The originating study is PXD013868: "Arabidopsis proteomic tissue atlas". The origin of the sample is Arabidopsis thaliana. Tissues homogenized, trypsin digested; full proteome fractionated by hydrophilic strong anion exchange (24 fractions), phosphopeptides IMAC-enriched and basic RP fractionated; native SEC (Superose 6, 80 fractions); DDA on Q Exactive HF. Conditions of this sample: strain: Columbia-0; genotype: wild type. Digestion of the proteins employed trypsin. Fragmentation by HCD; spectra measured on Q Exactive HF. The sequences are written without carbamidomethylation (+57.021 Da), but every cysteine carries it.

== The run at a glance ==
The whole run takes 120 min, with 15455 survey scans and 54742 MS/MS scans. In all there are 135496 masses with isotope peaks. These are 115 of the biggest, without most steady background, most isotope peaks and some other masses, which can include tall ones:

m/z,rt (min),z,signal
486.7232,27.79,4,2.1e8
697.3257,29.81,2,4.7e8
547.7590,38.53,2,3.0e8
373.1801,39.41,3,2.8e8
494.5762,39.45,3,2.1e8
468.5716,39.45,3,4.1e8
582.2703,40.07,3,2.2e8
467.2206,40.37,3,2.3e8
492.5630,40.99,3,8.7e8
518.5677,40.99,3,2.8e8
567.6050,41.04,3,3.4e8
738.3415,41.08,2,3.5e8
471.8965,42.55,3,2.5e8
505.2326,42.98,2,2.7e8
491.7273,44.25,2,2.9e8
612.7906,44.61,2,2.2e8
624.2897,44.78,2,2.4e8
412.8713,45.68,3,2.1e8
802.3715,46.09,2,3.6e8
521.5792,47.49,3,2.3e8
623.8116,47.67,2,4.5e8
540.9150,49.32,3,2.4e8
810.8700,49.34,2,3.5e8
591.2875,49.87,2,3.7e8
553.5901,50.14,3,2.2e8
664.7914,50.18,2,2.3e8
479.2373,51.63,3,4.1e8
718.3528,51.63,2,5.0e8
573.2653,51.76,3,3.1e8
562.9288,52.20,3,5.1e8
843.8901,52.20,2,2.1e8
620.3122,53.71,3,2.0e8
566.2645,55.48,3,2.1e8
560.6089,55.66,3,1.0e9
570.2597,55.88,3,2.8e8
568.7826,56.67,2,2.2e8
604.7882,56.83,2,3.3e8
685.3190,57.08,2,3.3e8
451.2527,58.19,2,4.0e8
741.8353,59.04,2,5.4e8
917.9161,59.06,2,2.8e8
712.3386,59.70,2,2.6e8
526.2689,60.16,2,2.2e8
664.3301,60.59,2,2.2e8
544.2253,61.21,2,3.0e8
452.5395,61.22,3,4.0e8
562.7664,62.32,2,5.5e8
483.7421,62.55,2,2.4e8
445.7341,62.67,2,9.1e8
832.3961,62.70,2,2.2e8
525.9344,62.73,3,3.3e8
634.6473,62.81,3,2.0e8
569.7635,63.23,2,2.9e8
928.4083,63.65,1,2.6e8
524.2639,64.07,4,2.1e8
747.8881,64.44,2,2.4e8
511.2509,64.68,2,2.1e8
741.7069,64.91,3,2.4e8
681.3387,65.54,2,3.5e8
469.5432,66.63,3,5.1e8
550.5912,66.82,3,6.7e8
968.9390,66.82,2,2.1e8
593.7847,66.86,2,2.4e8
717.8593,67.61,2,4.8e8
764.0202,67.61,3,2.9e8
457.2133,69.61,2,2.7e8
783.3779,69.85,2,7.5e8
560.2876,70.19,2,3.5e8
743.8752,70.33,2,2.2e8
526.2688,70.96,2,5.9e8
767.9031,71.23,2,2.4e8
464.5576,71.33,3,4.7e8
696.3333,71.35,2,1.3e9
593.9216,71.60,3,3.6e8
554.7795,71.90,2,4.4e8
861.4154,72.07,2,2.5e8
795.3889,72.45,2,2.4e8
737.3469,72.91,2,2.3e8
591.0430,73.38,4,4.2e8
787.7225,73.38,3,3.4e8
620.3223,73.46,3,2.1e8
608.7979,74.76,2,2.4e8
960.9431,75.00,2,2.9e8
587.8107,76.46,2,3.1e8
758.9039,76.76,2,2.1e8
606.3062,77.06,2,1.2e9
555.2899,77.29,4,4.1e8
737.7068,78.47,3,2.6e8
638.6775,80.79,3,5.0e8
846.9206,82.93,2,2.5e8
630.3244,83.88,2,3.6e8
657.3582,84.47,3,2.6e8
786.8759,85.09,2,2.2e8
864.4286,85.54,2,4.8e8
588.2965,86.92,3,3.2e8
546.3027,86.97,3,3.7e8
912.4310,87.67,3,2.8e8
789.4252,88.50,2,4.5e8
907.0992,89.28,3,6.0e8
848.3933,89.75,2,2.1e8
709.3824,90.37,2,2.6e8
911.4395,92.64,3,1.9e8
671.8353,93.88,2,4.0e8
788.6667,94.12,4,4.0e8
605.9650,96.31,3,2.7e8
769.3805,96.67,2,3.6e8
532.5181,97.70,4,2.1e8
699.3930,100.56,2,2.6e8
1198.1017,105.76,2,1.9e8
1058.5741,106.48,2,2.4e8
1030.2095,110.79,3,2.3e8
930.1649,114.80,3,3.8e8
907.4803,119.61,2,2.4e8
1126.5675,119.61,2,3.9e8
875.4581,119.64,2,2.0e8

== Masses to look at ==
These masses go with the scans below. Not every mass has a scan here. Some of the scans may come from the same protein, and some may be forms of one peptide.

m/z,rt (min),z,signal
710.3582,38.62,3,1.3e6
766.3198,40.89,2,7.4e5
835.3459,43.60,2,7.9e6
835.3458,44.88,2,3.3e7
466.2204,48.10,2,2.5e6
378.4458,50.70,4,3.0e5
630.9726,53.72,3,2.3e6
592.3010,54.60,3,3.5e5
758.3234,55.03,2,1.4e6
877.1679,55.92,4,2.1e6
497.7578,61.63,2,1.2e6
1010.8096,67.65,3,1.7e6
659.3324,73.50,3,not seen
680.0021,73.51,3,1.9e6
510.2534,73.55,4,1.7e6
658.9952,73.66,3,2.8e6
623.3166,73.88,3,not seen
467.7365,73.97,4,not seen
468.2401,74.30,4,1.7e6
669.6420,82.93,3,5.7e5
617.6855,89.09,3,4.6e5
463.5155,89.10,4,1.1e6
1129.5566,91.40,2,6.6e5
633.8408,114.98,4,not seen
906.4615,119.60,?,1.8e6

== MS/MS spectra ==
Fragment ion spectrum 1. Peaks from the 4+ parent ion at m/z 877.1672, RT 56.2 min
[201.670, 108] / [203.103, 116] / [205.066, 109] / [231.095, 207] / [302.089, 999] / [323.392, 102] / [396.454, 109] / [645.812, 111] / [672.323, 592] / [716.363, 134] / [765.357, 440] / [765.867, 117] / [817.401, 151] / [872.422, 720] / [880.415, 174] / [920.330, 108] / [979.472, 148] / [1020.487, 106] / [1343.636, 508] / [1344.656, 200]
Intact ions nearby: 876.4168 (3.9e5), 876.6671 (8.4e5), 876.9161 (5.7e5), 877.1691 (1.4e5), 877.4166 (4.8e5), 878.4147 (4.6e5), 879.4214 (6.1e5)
Candidate: TENKGSVTTEANGEQNVTLGEPNLDADAEADKGK with an M+3 precursor - uncertain, 45%; else TENKGSVTTEAN[Deamidated]GEQNVTLGEPNLDADAEADKGK with an M+2 precursor - outside chance, 5%; else TENKGSVTTEANGEQN[Deamidated]VTLGEPNLDADAEADKGK with an M+2 precursor - outside chance, 5%; else other - uncertain, 45%
Source protein: Methyl-CpG-binding domain-containing protein 10 (MBD10, Q9XI36), if the peptide is right
Marked peaks (best match):
872.422 y17^2
672.323 y13^2
1343.636 y13
765.357 y15^2
231.095 b2
880.415 b17^2
817.401 b8
716.363 b7
203.103 a2

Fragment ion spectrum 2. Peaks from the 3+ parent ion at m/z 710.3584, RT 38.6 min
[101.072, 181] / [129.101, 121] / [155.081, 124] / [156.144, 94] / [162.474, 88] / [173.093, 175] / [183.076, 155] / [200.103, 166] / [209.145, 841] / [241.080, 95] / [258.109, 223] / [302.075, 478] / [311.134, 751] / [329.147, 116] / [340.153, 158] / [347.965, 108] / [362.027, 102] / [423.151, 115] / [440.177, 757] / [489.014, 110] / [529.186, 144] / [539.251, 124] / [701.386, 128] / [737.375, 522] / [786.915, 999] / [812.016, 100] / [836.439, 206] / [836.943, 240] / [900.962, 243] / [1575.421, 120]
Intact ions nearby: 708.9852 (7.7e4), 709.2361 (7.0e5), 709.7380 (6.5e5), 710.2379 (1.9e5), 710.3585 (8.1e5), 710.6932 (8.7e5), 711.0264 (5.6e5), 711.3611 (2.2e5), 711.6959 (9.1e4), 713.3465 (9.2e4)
Candidate: EAQEVVTEADVEKKPAEEK - probable, 90%
Source protein: Methyl-CpG-binding domain-containing protein 10 (MBD10, Q9XI36)
Marked peaks:
786.915 y14^2
440.177 b4-H2O
311.134 b3-H2O
737.375 y13^2
900.962 y16^2
836.943 y15^2 isotope
258.109 int(QE)
836.439 y15^2
101.072 Q immonium
173.093 a2
200.103 int(AQ)
183.076 b2-H2O
701.386 y6
539.251 b5-H2O
129.101 y1-H2O
329.147 b3

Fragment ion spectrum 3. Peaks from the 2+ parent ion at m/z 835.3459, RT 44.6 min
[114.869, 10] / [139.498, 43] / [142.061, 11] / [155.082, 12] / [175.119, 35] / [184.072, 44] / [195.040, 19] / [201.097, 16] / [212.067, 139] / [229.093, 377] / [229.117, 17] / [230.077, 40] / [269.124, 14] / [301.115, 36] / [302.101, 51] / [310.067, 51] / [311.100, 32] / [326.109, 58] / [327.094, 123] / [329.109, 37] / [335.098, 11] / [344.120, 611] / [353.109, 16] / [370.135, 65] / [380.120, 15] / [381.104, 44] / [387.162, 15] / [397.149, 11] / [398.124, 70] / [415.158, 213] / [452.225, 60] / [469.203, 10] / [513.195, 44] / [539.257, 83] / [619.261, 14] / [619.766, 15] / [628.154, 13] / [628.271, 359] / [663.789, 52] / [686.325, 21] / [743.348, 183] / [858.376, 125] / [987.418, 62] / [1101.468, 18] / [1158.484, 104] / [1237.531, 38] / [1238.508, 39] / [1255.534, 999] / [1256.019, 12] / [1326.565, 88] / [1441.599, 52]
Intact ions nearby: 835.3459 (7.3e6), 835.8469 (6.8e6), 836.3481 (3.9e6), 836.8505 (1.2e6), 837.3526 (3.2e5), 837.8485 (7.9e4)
Candidate: NNDAPGNEN[Deamidated]GFSGGYR - secure, 99%
Source protein: RGG repeats nuclear RNA binding protein C (RGGC, Q9LVT8)
Marked peaks:
1255.534 y12
344.120 b3
229.093 b2
628.271 y12^2
415.158 b4
743.348 y7
212.067 b2-NH3
858.376 y8
327.094 b3-NH3
1158.484 y11
1326.565 y13
539.257 y5
987.418 y9
452.225 y4
326.109 b3-H2O
663.789 y13^2
1441.599 y14
302.101 int(EN[Deamidated]G)
513.195 int(PGNEN[Deamidated])
230.077 int(ND)
1238.508 y12-NH3
1237.531 y12-H2O
301.115 int(NDA)
175.119 y1
686.325 y6
1101.468 y10
201.097 a2
619.766 y12-H2O^2 isotope
387.162 a4
269.124 int(PGN)
619.261 y12-H2O^2
155.082 int(PG)
397.149 b4-H2O

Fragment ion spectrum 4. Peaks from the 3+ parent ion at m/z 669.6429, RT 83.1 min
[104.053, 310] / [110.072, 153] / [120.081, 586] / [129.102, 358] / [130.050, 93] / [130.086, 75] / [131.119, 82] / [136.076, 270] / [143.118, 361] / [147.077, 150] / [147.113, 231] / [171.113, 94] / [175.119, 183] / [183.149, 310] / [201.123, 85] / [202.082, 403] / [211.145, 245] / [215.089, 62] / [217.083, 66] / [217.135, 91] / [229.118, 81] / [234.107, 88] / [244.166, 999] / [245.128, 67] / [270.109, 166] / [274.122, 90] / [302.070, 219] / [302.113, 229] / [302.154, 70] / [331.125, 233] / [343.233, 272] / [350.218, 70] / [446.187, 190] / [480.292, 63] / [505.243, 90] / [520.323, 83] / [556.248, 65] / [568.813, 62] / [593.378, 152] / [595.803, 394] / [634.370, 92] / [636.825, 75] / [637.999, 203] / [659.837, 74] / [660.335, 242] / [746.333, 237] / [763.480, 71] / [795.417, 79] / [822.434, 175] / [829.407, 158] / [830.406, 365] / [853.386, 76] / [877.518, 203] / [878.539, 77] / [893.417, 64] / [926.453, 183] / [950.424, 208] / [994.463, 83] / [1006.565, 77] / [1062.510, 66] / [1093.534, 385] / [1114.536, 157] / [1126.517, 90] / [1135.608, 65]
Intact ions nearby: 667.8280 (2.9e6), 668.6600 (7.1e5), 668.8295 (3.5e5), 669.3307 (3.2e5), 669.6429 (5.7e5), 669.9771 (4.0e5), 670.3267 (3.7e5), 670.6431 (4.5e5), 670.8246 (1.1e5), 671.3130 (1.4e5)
Candidate: GLMLATHAMMGFGKDPDSQ - secure, 99%
Source protein: Nuclear transport factor 2 (NTF2) family protein (MUK11.15, Q9FMC7)
Marked peaks:
120.081 F immonium
143.118 a2
104.053 M immonium
746.333 y7
331.125 y3-H2O
950.424 y9
446.187 y4
926.453 b9
1114.536 b11
110.072 H immonium
147.077 y1
171.113 b2
130.050 y1-NH3
234.107 y2
795.417 b8
853.386 y16^2
302.154 b3
217.083 y2-NH3
893.417 y8

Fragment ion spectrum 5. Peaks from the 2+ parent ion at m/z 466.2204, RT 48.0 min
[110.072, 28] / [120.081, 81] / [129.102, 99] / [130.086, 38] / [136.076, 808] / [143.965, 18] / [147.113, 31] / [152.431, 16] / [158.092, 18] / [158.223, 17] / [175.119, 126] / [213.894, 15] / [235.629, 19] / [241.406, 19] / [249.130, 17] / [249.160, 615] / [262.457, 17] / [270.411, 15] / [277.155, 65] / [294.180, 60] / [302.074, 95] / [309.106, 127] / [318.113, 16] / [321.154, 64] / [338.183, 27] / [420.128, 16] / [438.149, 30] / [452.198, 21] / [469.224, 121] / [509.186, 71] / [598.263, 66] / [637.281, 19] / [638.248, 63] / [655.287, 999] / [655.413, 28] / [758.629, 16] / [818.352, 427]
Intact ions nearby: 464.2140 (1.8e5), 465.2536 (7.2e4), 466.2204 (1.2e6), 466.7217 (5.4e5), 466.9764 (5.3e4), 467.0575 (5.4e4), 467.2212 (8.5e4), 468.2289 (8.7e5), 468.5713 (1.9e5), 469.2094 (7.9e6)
Candidate: LYGEMYR - secure, 99%
Source protein: Pentatricopeptide repeat-containing protein At3g16010 (At3g16010, Q9LW84)
Marked peaks:
655.287 y5
136.076 Y immonium
249.160 a2
818.352 y6
175.119 y1
469.224 y3
598.263 y4
277.155 b2
321.154 y2-NH3
338.183 y2
452.198 y3-NH3
637.281 y5-H2O
158.092 y1-NH3
318.113 int(GEM)

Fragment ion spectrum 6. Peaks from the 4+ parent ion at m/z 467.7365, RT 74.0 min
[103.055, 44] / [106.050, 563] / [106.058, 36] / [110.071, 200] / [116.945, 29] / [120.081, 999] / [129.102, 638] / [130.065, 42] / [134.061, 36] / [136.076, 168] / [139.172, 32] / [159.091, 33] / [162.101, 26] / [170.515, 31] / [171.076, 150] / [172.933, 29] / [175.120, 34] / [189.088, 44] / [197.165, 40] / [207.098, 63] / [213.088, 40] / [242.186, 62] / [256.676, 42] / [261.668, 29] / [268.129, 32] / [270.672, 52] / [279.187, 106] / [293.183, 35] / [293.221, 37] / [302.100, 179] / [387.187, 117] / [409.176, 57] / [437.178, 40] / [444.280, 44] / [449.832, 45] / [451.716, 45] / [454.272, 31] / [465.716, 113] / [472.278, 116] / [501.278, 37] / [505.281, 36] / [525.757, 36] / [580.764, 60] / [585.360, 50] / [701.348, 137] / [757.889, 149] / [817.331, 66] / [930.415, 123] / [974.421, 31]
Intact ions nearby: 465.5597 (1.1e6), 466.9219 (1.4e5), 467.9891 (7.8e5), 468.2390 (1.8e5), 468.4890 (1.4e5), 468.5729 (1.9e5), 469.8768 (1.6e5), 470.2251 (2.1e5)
Candidate: IKETLPSDHHWGLFTS - probable, 90%
Source protein: Serine/threonine-protein kinase VIK (VIK, Q9XI87)
Marked peaks:
120.081 F immonium
106.050 y1
110.071 H immonium
757.889 b13^2
701.348 b12^2
472.278 b4
207.098 y2
242.186 b2
585.360 b5
444.280 a4
189.088 y2-H2O
437.178 int(PSDH)
293.183 b5^2
159.091 W immonium

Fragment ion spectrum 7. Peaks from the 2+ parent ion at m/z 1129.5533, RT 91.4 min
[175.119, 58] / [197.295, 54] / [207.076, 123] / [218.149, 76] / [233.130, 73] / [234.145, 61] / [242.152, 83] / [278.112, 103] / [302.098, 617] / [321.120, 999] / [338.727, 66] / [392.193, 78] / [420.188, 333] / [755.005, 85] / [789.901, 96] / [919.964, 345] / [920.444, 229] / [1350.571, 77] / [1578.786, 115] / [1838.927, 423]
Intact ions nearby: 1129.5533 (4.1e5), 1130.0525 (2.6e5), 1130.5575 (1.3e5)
Candidate: [Carbamyl]-YNVPYPTLYAIESENKDAK - uncertain, 40%; else other - uncertain, 60%
Source protein: Glutathione S-transferase 3, mitochondrial (At1g65820, F4IBL0), if the peptide is right
Marked peaks:
321.120 b2
1838.927 y16
919.964 y16^2
420.188 b3
920.444 y8
207.076 b1
1578.786 y14
789.901 y14^2
392.193 a3
218.149 y2

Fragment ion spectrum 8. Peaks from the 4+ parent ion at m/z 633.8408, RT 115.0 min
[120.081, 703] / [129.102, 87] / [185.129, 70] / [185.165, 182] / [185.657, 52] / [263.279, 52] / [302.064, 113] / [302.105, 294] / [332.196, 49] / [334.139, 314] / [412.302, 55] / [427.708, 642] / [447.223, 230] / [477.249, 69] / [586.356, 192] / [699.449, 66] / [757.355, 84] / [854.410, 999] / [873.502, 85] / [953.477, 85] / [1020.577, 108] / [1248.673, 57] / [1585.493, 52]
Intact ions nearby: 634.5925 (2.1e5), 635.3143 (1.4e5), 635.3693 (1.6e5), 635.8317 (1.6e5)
Candidate: KLTGSVISSFLDFALVPGSEAHTR - probable, 90%
Source protein: 26S proteasome non-ATPase regulatory subunit 3 homolog B (RPN3B, Q9LQR8)
Marked peaks:
854.410 y8
120.081 F immonium
427.708 y8^2
334.139 int(DFA)
447.223 int(LDFA)
586.356 b6
1020.577 b10
873.502 b9
953.477 y9
757.355 y7
185.129 int(AL)
477.249 y9^2
699.449 b7
1248.673 b12
332.196 int(FAL)

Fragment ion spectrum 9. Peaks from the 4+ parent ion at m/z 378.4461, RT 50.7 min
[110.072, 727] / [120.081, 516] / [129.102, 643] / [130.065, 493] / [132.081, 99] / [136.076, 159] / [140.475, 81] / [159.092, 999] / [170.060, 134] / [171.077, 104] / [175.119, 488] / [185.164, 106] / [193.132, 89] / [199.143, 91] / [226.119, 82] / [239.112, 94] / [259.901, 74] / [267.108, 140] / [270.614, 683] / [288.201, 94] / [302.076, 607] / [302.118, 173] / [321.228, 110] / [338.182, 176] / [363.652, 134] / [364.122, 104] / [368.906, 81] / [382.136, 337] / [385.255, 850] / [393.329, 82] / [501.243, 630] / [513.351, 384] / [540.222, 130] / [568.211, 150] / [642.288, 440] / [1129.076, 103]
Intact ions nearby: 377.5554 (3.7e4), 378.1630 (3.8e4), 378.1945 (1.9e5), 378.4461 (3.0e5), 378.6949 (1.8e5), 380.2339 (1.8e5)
Candidate: HEDWWDKKPLR with an M+1 precursor - secure, 99%
Source protein: Nuclear transport factor 2 (NTF2) family protein (MUK11.15, Q9FMC7)
Marked peaks:
159.092 W immonium
385.255 y3
110.072 H immonium
175.119 y1
513.351 y4
382.136 b3
568.211 b4
267.108 b2
540.222 a4
321.228 y5^2
364.122 b3-H2O
239.112 a2
288.201 y2
193.132 y3^2

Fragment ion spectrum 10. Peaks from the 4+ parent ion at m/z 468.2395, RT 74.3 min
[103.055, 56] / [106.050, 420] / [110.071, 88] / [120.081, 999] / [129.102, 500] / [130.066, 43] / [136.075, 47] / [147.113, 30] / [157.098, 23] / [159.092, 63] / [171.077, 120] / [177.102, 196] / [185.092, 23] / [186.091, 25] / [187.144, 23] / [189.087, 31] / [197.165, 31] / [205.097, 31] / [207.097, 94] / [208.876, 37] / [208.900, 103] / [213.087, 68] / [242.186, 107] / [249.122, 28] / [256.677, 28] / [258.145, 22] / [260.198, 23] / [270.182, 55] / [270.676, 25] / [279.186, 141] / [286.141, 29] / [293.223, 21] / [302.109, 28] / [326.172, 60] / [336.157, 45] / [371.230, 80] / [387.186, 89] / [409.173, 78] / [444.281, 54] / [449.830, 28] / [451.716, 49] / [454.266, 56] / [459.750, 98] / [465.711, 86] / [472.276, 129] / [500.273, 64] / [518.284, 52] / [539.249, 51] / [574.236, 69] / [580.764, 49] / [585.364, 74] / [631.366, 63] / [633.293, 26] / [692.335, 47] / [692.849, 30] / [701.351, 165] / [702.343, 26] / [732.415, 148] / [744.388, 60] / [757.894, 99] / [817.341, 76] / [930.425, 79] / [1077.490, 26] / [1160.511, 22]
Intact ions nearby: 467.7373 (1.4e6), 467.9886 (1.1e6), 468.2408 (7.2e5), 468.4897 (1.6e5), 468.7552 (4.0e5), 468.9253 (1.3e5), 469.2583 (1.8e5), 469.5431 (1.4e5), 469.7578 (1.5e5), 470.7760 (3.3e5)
Candidate: IKETLPSDHHWGLFTS with an M+2 precursor - secure, 99%
Source protein: Serine/threonine-protein kinase VIK (VIK, Q9XI87)
Marked peaks:
120.081 F immonium
106.050 y1
701.351 b12^2
472.276 b4
242.186 b2
757.894 b13^2
207.097 y2
110.071 H immonium
371.230 b3
585.364 b5
574.236 int(PSDHH)
159.092 W immonium
454.266 b4-H2O
444.281 a4
692.335 y6-H2O
336.157 y3-H2O
189.087 y2-H2O
249.122 int(FT)
633.293 y11-H2O^2
185.092 int(PS)
157.098 int(PS-CO)
258.145 int(KE)

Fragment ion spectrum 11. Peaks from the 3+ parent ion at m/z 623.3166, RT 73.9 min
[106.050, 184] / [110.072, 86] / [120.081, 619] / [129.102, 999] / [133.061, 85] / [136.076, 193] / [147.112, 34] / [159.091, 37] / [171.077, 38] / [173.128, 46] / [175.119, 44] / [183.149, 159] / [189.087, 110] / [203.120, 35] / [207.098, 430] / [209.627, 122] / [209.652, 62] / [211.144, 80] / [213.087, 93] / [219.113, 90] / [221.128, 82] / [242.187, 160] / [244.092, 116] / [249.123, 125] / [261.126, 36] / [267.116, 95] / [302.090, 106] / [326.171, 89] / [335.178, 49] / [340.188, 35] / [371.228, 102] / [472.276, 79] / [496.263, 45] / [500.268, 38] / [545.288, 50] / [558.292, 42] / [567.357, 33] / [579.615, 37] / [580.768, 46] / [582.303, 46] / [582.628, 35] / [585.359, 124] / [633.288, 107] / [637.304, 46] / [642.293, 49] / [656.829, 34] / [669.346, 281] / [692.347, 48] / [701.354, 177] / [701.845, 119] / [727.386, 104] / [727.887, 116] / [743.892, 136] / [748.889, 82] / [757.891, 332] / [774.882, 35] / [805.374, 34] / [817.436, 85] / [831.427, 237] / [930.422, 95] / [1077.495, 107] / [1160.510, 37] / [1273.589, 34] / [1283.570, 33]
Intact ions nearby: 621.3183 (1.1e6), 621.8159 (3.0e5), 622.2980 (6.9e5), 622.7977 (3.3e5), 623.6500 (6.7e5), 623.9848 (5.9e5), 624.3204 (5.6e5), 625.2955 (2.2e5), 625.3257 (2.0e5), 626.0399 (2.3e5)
Same neutral mass as scan 6, in a different charge state and at about the same time. The peaks in common include that scan's b2, b4, b5, b12^2, b13^2, y1 and y2.
Candidate: IKETLPSDHHWGLFTS - secure, 99%
Source protein: Serine/threonine-protein kinase VIK (VIK, Q9XI87)
Marked peaks:
120.081 F immonium
207.098 y2
757.891 b13^2
831.427 b14^2
106.050 y1
701.354 b12^2
242.187 b2
183.149 int(LP-CO)
249.123 int(FT)
585.359 b5
189.087 y2-H2O
633.288 y11-H2O^2
371.228 b3
110.072 H immonium
748.889 b13-H2O^2
221.128 int(FT-CO)
211.144 int(LP)
472.276 b4
642.293 y11^2
692.347 y6-H2O
159.091 W immonium
1283.570 y11
567.357 b5-H2O

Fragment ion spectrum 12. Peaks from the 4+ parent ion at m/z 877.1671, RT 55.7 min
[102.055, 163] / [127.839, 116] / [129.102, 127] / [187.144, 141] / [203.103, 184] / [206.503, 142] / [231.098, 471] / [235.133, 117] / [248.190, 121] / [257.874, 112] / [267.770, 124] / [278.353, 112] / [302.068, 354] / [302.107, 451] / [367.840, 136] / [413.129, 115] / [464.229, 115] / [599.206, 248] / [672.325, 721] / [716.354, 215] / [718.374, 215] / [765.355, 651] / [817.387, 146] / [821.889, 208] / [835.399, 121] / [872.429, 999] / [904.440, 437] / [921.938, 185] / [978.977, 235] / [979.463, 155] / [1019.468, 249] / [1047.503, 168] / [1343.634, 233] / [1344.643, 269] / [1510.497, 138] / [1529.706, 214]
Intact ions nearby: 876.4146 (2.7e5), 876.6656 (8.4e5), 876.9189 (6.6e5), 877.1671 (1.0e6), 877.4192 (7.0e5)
Candidate: TENKGSVTTEANGEQNVTLGEPNLDADAEADKGK with an M+3 precursor - uncertain, 55%; else TENKGSVTTEAN[Deamidated]GEQNVTLGEPNLDADAEADKGK with an M+2 precursor - outside chance, 30%; else other - outside chance, 15%
Source protein: Methyl-CpG-binding domain-containing protein 10 (MBD10, Q9XI36)
Marked peaks (best match):
872.429 y17^2
672.325 y13^2
765.355 y15^2
231.098 b2
904.440 y9
1344.643 y13 isotope
1019.468 y10
978.977 y19^2
1343.634 y13
718.374 y7
716.354 b7
1529.706 y15
821.889 y16^2
921.938 b18-H2O^2
203.103 a2
1047.503 b10
102.055 E immonium
129.102 y1-H2O

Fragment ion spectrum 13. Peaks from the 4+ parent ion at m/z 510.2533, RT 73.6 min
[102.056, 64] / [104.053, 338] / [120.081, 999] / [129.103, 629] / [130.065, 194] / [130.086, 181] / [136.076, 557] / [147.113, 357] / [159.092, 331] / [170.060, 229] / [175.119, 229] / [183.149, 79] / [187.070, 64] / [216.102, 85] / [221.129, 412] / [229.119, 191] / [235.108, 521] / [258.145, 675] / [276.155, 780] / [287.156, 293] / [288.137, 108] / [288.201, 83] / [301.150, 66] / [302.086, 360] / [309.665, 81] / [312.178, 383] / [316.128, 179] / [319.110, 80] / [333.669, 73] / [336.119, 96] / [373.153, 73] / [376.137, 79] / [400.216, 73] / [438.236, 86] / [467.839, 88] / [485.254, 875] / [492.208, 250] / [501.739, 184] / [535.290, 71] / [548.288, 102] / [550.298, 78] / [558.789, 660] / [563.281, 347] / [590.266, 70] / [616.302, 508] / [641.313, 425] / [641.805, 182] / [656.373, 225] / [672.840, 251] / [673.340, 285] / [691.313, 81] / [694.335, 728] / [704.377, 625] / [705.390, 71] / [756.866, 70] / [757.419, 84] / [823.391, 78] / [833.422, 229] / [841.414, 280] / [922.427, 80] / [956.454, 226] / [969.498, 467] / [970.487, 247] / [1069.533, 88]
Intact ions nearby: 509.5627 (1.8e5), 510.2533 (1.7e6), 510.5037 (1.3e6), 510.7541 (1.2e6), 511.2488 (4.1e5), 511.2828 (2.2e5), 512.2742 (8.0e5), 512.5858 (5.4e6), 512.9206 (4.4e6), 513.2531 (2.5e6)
Candidate: VKGDYMLDFPDRPLDEK - secure, 99%
Source protein: Monocopper oxidase-like protein SKS2 (SKS2, Q9FHN6)
Marked peaks:
120.081 F immonium
485.254 y8^2
276.155 y2
694.335 b6
258.145 y2-H2O
558.789 y9^2
129.103 y1-H2O
136.076 Y immonium
616.302 y10^2
969.498 y8
147.113 y1
563.281 b5
104.053 M immonium
673.340 y11^2 isotope
672.840 y11^2
229.119 int(LD)
130.086 y1-NH3
336.119 int(GDY)
757.419 y6
922.427 b8
400.216 b4
535.290 a5
301.150 int(KGD)
102.056 E immonium

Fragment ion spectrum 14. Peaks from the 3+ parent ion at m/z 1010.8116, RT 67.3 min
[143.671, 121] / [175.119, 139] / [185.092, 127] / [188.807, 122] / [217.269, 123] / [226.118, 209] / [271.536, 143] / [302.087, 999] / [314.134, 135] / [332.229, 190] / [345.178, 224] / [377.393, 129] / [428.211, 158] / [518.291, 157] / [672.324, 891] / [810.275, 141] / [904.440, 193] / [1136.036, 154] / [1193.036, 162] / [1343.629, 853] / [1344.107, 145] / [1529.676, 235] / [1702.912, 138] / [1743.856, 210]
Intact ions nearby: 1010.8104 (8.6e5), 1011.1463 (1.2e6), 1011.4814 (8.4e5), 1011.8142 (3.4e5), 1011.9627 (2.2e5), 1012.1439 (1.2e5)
Candidate: GSVTTEANGEQNVTLGEPNLDADAEADKGK - uncertain, 60%; else other - uncertain, 40%
Source protein: Methyl-CpG-binding domain-containing protein 10 (MBD10, Q9XI36), if the peptide is right
Marked peaks:
672.324 y13^2
1343.629 y13
345.178 b4
1743.856 y17
226.118 b3-H2O
904.440 y9
332.229 y3
428.211 b5-H2O
518.291 y5
1136.036 y22^2

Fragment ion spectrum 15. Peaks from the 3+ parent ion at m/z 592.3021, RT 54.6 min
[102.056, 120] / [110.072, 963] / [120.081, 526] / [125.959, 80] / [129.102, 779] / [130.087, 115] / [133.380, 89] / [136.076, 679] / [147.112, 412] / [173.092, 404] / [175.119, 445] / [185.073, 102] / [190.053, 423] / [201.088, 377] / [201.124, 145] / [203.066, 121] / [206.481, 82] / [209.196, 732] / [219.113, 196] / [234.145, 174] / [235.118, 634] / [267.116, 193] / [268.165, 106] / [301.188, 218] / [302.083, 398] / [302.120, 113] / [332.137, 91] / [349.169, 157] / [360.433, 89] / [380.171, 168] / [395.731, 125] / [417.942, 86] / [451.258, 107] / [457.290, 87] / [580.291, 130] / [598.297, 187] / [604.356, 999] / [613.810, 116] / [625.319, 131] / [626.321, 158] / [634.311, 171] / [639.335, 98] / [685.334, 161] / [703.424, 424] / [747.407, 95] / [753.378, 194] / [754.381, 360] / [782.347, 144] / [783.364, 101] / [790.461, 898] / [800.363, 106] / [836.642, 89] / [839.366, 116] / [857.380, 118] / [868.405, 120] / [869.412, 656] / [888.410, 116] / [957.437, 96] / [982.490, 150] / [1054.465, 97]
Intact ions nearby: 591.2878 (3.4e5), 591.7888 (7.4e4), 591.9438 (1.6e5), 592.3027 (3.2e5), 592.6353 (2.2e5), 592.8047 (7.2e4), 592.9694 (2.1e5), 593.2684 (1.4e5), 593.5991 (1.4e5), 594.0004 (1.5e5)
Candidate: HPYSLSDGQSVFRPGK - secure, 99%
Source protein: non-specific serine/threonine protein kinase (RAF28, Q9M085)
Marked peaks:
604.356 y5
110.072 H immonium
790.461 y7
129.102 y1-H2O
136.076 Y immonium
235.118 b2
120.081 F immonium
703.424 y6
147.112 y1
301.188 y3
598.297 b5
380.171 b3-H2O
685.334 b6
201.124 int(SL)
782.347 b7-H2O
580.291 b5-H2O
395.731 y7^2
203.066 int(SD)
857.380 b8
839.366 b8-H2O
130.087 y1-NH3
800.363 b7
1054.465 b10-H2O
457.290 y4

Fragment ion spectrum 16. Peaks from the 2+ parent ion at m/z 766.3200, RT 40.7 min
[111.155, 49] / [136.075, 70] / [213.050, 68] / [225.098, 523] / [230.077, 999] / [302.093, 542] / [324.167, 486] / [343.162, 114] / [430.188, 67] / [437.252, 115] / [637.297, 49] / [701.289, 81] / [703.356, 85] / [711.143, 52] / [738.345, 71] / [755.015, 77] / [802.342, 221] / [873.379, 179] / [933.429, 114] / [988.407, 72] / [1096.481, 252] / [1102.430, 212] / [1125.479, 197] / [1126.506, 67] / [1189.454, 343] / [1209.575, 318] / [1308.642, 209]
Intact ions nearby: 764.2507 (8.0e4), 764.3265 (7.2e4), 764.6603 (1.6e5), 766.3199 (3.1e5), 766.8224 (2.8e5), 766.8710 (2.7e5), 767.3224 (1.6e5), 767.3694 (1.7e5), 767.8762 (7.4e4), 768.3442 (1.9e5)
Candidate: DNLSNDATDM[Oxidation]TYR - secure, 99%
Source protein: Trehalose-phosphate phosphatase A (TPPA, O64896)
Marked peaks:
230.077 b2
802.342 y6
1125.479 y10-CH4SO
873.379 y7
343.162 b3
701.289 y5
988.407 y8
738.345 y6-CH4SO
136.075 Y immonium
213.050 b2-NH3
430.188 b4
637.297 y5-CH4SO
Looks chimeric with: SHVIYAEEEAAGTR, 2+, precursor 766.87. Ions: b2 225.098, b3 324.167, b4 437.252, y9 933.429, y11 1209.575, y12 1308.642

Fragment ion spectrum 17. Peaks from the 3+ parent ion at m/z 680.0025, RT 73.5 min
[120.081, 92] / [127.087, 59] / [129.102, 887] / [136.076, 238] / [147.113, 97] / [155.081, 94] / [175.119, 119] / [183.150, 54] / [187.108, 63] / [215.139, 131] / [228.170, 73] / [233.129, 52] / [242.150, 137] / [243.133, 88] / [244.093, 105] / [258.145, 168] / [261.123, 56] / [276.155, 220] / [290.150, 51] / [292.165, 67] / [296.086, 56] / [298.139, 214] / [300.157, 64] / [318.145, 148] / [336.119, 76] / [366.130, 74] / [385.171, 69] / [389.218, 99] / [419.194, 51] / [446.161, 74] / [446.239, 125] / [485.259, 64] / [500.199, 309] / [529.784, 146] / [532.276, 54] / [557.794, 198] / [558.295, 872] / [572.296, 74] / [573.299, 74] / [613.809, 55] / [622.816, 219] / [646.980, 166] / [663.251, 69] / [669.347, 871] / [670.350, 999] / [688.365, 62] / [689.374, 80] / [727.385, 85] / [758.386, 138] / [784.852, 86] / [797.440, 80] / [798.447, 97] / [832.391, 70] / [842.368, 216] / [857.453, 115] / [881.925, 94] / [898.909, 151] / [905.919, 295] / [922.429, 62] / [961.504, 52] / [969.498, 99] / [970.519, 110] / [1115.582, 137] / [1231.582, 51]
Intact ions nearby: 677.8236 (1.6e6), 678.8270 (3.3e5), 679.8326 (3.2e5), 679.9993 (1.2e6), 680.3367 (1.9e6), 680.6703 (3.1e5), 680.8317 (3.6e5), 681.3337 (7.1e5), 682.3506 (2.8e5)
The same neutral mass as scan 13, in a different charge state and at about the same time. The peaks in common include scan 13's b8, y1, y2 and y8.
Candidate: VKGDYMLDFPDRPLDEK - probable, 90%
Source protein: Monocopper oxidase-like protein SKS2 (SKS2, Q9FHN6)
Marked peaks:
129.102 y1-H2O
905.919 y15^2
136.076 Y immonium
276.155 y2
258.145 y2-H2O
646.980 y16^3
969.498 y8
147.113 y1
881.925 b15^2
120.081 F immonium
228.170 b2
922.429 b8

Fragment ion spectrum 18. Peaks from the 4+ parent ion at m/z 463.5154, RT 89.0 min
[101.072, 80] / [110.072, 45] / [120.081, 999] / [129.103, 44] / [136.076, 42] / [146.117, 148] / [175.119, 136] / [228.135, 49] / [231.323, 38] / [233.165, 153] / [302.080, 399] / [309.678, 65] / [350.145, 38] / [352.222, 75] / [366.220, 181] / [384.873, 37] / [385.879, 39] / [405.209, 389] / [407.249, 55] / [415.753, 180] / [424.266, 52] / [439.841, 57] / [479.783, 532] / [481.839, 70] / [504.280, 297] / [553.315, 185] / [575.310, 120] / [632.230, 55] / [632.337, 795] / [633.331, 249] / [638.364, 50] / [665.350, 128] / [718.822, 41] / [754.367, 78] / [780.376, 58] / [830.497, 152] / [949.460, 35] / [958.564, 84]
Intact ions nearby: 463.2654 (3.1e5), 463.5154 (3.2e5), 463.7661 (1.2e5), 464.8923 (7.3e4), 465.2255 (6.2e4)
Candidate: LRHPNIVQFLGAVTER with an M+1 precursor - secure, 99%
Source protein: Serine/threonine-protein kinase VIK (VIK, Q9XI87)
Marked peaks:
120.081 F immonium
632.337 y6
479.783 b8^2
405.209 y3
504.280 y4
553.315 b9^2
366.220 b6^2
415.753 b7^2
830.497 b7
175.119 y1
575.310 y5
958.564 b8
101.072 Q immonium
309.678 b5^2
407.249 b3
638.364 b11^2
228.135 int(NI)
110.072 H immonium

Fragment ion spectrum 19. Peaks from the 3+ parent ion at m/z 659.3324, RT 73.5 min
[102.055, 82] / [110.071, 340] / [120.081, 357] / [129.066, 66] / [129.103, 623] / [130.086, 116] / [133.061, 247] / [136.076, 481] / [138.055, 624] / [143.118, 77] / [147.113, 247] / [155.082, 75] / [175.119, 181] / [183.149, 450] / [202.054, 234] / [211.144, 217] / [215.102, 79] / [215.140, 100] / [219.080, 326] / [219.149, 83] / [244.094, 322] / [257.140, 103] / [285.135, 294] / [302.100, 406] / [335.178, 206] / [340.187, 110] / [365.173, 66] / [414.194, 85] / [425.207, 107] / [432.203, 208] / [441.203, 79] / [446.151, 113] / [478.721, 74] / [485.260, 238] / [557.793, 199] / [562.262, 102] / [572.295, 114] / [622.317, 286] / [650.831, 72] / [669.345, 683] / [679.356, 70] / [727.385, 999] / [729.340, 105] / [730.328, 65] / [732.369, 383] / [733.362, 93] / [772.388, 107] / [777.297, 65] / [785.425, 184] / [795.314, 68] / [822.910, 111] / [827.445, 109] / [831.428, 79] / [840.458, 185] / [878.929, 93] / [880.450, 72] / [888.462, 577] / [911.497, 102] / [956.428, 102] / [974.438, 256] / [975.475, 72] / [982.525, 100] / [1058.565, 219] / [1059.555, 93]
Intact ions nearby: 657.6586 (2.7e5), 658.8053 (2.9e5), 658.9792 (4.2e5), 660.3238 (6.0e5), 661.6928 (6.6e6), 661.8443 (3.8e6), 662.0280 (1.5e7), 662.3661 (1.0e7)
Candidate: HFFPEASTGLGVGLHYDK with an M+1 precursor - secure, 99%
Source protein: Outer envelope pore protein 21B, chloroplastic (OEP21B, Q9FPG2)
Marked peaks:
129.103 y1-H2O
888.462 y8
136.076 Y immonium
732.369 y6
120.081 F immonium
110.071 H immonium
285.135 b2
622.317 b12^2
974.438 b9
147.113 y1
1058.565 y10
432.203 b3
130.086 y1-NH3
772.388 y15^2
425.207 y3
729.340 b6
257.140 a2
562.262 y4
956.428 b9-H2O
414.194 b3-H2O
102.055 E immonium
831.428 y7
478.721 b9-H2O^2
650.831 b13^2
365.173 b6^2

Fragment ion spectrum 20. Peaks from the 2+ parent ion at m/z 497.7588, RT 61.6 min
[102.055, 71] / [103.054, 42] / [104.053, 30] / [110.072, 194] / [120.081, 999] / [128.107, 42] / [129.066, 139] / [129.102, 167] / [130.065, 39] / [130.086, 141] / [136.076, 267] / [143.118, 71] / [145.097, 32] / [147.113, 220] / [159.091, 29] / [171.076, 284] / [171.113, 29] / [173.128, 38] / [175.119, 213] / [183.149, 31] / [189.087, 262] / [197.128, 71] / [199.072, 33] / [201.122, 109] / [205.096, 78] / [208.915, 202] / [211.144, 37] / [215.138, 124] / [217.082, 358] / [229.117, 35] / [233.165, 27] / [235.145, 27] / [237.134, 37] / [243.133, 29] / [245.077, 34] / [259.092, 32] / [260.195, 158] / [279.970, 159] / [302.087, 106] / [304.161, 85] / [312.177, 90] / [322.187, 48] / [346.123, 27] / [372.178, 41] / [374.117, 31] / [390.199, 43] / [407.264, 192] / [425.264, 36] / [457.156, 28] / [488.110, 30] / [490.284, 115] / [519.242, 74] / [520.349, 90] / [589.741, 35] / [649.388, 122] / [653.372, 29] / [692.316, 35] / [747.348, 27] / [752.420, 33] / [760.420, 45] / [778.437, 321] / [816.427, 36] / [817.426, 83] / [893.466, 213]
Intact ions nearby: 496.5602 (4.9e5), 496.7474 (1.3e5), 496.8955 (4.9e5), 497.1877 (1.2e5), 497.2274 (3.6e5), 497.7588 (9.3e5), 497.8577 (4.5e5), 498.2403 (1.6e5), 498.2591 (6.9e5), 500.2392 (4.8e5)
Candidate: TDEEIFIK - secure, 99%
Source protein: RGG repeats nuclear RNA binding protein C (RGGC, Q9LVT8)
Marked peaks:
120.081 F immonium
217.082 b2
778.437 y6
189.087 a2
147.113 y1
893.466 y7
407.264 y3
129.102 y1-H2O
260.195 y2
130.086 y1-NH3
215.138 int(EI-CO)
649.388 y5
520.349 y4
519.242 int(EEIF)
102.055 E immonium
760.420 y6-H2O
390.199 int(EIF)
372.178 int(EEI)
245.077 int(DE)
199.072 b2-H2O
259.092 int(EE)
374.117 int(DEE)
243.133 int(EI)
457.156 b4-H2O
346.123 b3

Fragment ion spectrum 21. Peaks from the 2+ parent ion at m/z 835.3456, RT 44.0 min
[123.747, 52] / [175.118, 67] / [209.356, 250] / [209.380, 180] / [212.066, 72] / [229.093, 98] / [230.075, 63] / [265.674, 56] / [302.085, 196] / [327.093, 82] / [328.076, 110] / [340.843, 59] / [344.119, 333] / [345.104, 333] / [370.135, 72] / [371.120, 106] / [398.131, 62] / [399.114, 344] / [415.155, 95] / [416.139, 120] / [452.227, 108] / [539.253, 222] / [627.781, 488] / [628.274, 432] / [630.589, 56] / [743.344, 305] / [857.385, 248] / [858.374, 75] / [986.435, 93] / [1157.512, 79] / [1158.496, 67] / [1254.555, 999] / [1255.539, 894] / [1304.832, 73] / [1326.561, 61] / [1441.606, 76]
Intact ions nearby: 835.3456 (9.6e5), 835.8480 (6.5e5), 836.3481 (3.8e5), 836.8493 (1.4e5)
Candidate: NN[Deamidated]DAPGNENGFSGGYR - outside chance, 30%; else NNDAPGN[Deamidated]ENGFSGGYR - outside chance, 25%; else other - uncertain, 45%
Source protein: RGG repeats nuclear RNA binding protein C (RGGC, Q9LVT8), if the peptide is right
Marked peaks (best match):
1254.555 y12
627.781 y12^2
399.114 b4-NH3
345.104 b3
743.344 y7
857.385 y8
539.253 y5
416.139 b4
328.076 b3-NH3
452.227 y4
415.155 int(GNEN)
986.435 y9
327.093 b3-H2O
1157.512 y11
212.066 b2-H2O
175.118 y1
230.075 b2
398.131 b4-H2O

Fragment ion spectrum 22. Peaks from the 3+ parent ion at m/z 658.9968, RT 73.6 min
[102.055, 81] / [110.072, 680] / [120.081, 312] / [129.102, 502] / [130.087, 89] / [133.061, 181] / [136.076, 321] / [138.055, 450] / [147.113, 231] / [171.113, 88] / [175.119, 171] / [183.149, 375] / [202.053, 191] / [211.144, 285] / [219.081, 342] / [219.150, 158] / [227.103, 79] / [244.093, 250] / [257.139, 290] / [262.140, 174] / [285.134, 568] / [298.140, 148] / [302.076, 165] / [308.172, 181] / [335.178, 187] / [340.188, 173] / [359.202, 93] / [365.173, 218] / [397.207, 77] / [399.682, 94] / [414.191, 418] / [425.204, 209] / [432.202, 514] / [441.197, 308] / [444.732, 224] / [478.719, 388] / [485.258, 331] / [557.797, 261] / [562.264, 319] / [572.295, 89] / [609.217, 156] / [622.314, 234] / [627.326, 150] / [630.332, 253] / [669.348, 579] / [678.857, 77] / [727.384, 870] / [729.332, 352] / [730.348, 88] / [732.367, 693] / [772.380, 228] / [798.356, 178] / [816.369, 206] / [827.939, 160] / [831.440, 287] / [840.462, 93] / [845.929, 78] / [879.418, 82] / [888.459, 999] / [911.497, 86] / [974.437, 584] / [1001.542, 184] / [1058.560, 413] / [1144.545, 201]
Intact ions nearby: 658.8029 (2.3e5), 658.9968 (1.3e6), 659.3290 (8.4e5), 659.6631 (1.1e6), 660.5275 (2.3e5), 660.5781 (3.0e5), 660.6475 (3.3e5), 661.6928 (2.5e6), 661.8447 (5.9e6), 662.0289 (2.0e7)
Candidate: HFFPEASTGLGVGLHYDK - secure, 99%
Source protein: Outer envelope pore protein 21B, chloroplastic (OEP21B, Q9FPG2)
Marked peaks:
888.459 y8
732.367 y6
110.072 H immonium
974.437 b9
285.134 b2
432.202 b3
129.102 y1-H2O
414.191 b3-H2O
1058.560 y10
478.719 b9-H2O^2
729.332 b6
136.076 Y immonium
562.264 y4
120.081 F immonium
257.139 a2
831.440 y7
622.314 b12^2
147.113 y1
772.380 y15^2
444.732 y8^2
365.173 b6^2
425.204 y3
816.369 b7
1144.545 b11
1001.542 y9
308.172 int(GLH)
798.356 b7-H2O
262.140 y2
298.140 int(PEA)
399.682 b7-H2O^2
130.087 y1-NH3
171.113 int(GL)
102.055 E immonium
227.103 int(PE)
845.929 y16^2

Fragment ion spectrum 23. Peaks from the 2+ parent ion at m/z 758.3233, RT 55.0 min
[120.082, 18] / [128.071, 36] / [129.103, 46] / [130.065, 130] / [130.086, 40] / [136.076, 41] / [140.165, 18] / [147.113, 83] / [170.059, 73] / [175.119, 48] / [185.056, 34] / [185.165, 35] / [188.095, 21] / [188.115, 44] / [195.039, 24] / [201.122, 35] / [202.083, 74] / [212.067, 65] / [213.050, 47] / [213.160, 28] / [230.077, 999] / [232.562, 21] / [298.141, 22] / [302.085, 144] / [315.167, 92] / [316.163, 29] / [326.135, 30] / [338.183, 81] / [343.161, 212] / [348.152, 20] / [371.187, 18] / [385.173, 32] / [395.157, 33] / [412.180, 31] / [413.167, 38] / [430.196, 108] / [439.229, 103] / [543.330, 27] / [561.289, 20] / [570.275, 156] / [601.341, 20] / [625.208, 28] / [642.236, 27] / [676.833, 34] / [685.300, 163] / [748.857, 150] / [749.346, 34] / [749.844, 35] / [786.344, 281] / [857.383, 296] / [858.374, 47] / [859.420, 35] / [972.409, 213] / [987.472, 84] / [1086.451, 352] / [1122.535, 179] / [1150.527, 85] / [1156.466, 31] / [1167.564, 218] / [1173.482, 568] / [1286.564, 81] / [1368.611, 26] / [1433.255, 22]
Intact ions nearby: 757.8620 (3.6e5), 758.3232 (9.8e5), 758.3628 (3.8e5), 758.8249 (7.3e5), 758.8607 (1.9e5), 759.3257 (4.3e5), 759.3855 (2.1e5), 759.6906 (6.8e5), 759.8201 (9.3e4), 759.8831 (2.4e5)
Against scan 16, the neutral mass is about 15.99 Da lighter. The peaks in common include that scan's b2, b3 and b4. Moved by the same mass: that scan's y5 to 685.300, y6 to 786.344, y7 to 857.383, y8 to 972.409.
Candidate: DNLSNDATDMTYR - secure, 99%
Source protein: Trehalose-phosphate phosphatase A (TPPA, O64896)
Marked peaks:
230.077 b2
1173.482 y10
1086.451 y9
857.383 y7
786.344 y6
972.409 y8
343.161 b3
685.300 y5
570.275 y4
430.196 b4
439.229 y3
315.167 a3
1286.564 y11
338.183 y2
202.083 a2
212.067 b2-H2O
175.119 y1
213.050 b2-NH3
136.076 Y immonium
413.167 b4-NH3
201.122 int(LS)
1156.466 y10-NH3
412.180 b4-H2O
326.135 b3-NH3
642.236 b6-NH3

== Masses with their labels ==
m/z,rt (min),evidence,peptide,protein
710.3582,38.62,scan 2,EAQEVVTEADVEKKPAEEK,MBD10
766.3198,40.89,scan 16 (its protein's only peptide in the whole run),DNLSNDATDM[Oxidation]TYR,TPPA (rests on one peptide)
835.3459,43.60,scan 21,NN[Deamidated]DAPGNENGFSGGYR (only a guess),"RGGC, if the peptide is right"
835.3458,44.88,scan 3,NNDAPGNEN[Deamidated]GFSGGYR,RGGC
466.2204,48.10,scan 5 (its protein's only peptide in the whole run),LYGEMYR,At3g16010 (rests on one peptide)
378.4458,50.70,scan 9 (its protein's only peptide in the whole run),HEDWWDKKPLR with an M+1 precursor,MUK11.15 (rests on one peptide)
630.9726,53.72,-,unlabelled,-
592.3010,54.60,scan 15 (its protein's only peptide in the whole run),HPYSLSDGQSVFRPGK,RAF28 (rests on one peptide)
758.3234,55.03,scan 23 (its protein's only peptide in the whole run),DNLSNDATDMTYR,TPPA (rests on one peptide)
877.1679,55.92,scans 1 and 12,TENKGSVTTEANGEQNVTLGEPNLDADAEADKGK with an M+3 precursor (uncertain),MBD10
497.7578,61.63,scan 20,TDEEIFIK,RGGC
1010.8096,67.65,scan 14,GSVTTEANGEQNVTLGEPNLDADAEADKGK (uncertain),"MBD10, if the peptide is right"
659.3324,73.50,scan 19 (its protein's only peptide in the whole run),HFFPEASTGLGVGLHYDK with an M+1 precursor,OEP21B (rests on one peptide)
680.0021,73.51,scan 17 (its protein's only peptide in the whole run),VKGDYMLDFPDRPLDEK,SKS2 (rests on one peptide)
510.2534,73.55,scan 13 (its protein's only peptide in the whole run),VKGDYMLDFPDRPLDEK,SKS2 (rests on one peptide)
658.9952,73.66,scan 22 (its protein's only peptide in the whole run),HFFPEASTGLGVGLHYDK,OEP21B (rests on one peptide)
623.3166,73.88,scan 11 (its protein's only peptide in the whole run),IKETLPSDHHWGLFTS,VIK (rests on one peptide)
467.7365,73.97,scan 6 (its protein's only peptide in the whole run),IKETLPSDHHWGLFTS,VIK (rests on one peptide)
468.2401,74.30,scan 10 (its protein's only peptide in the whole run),IKETLPSDHHWGLFTS with an M+2 precursor,VIK (rests on one peptide)
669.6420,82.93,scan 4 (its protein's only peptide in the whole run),GLMLATHAMMGFGKDPDSQ,MUK11.15 (rests on one peptide)
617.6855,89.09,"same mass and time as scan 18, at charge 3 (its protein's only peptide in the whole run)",LRHPNIVQFLGAVTER with an M+1 precursor,VIK (rests on one peptide)
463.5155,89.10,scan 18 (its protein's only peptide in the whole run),LRHPNIVQFLGAVTER with an M+1 precursor,VIK (rests on one peptide)
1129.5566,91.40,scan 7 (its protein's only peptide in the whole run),[Carbamyl]-YNVPYPTLYAIESENKDAK (only a guess),"Glutathione S-transferase 3, mitochondrial (F4IBL0), if the peptide is right (rests on one peptide)"
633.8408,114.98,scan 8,KLTGSVISSFLDFALVPGSEAHTR,RPN3B
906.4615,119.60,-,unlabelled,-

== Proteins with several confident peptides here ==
- Scans 2 and 12: 2 peptides of Methyl-CpG-binding domain-containing protein 10 (MBD10, Q9XI36). These scans cover residues 248-300 of its 384 residues. Scans 1 and 14 may belong here too.
- Scans 3 and 20: 2 peptides of RGG repeats nuclear RNA binding protein C (RGGC, Q9LVT8). These scans cover residues 89-104 and 274-281 of its 357 residues. Scan 21 may belong here too.
- Scans 4 and 9: 2 peptides of Nuclear transport factor 2 (NTF2) family protein (MUK11.15, Q9FMC7). These scans cover residues 130-140 and 160-178 of its 178 residues.
- Scans 6, 10, 11 and 18: 2 peptides of Serine/threonine-protein kinase VIK (VIK, Q9XI87). These scans cover residues 215-230 and 423-438 of its 438 residues.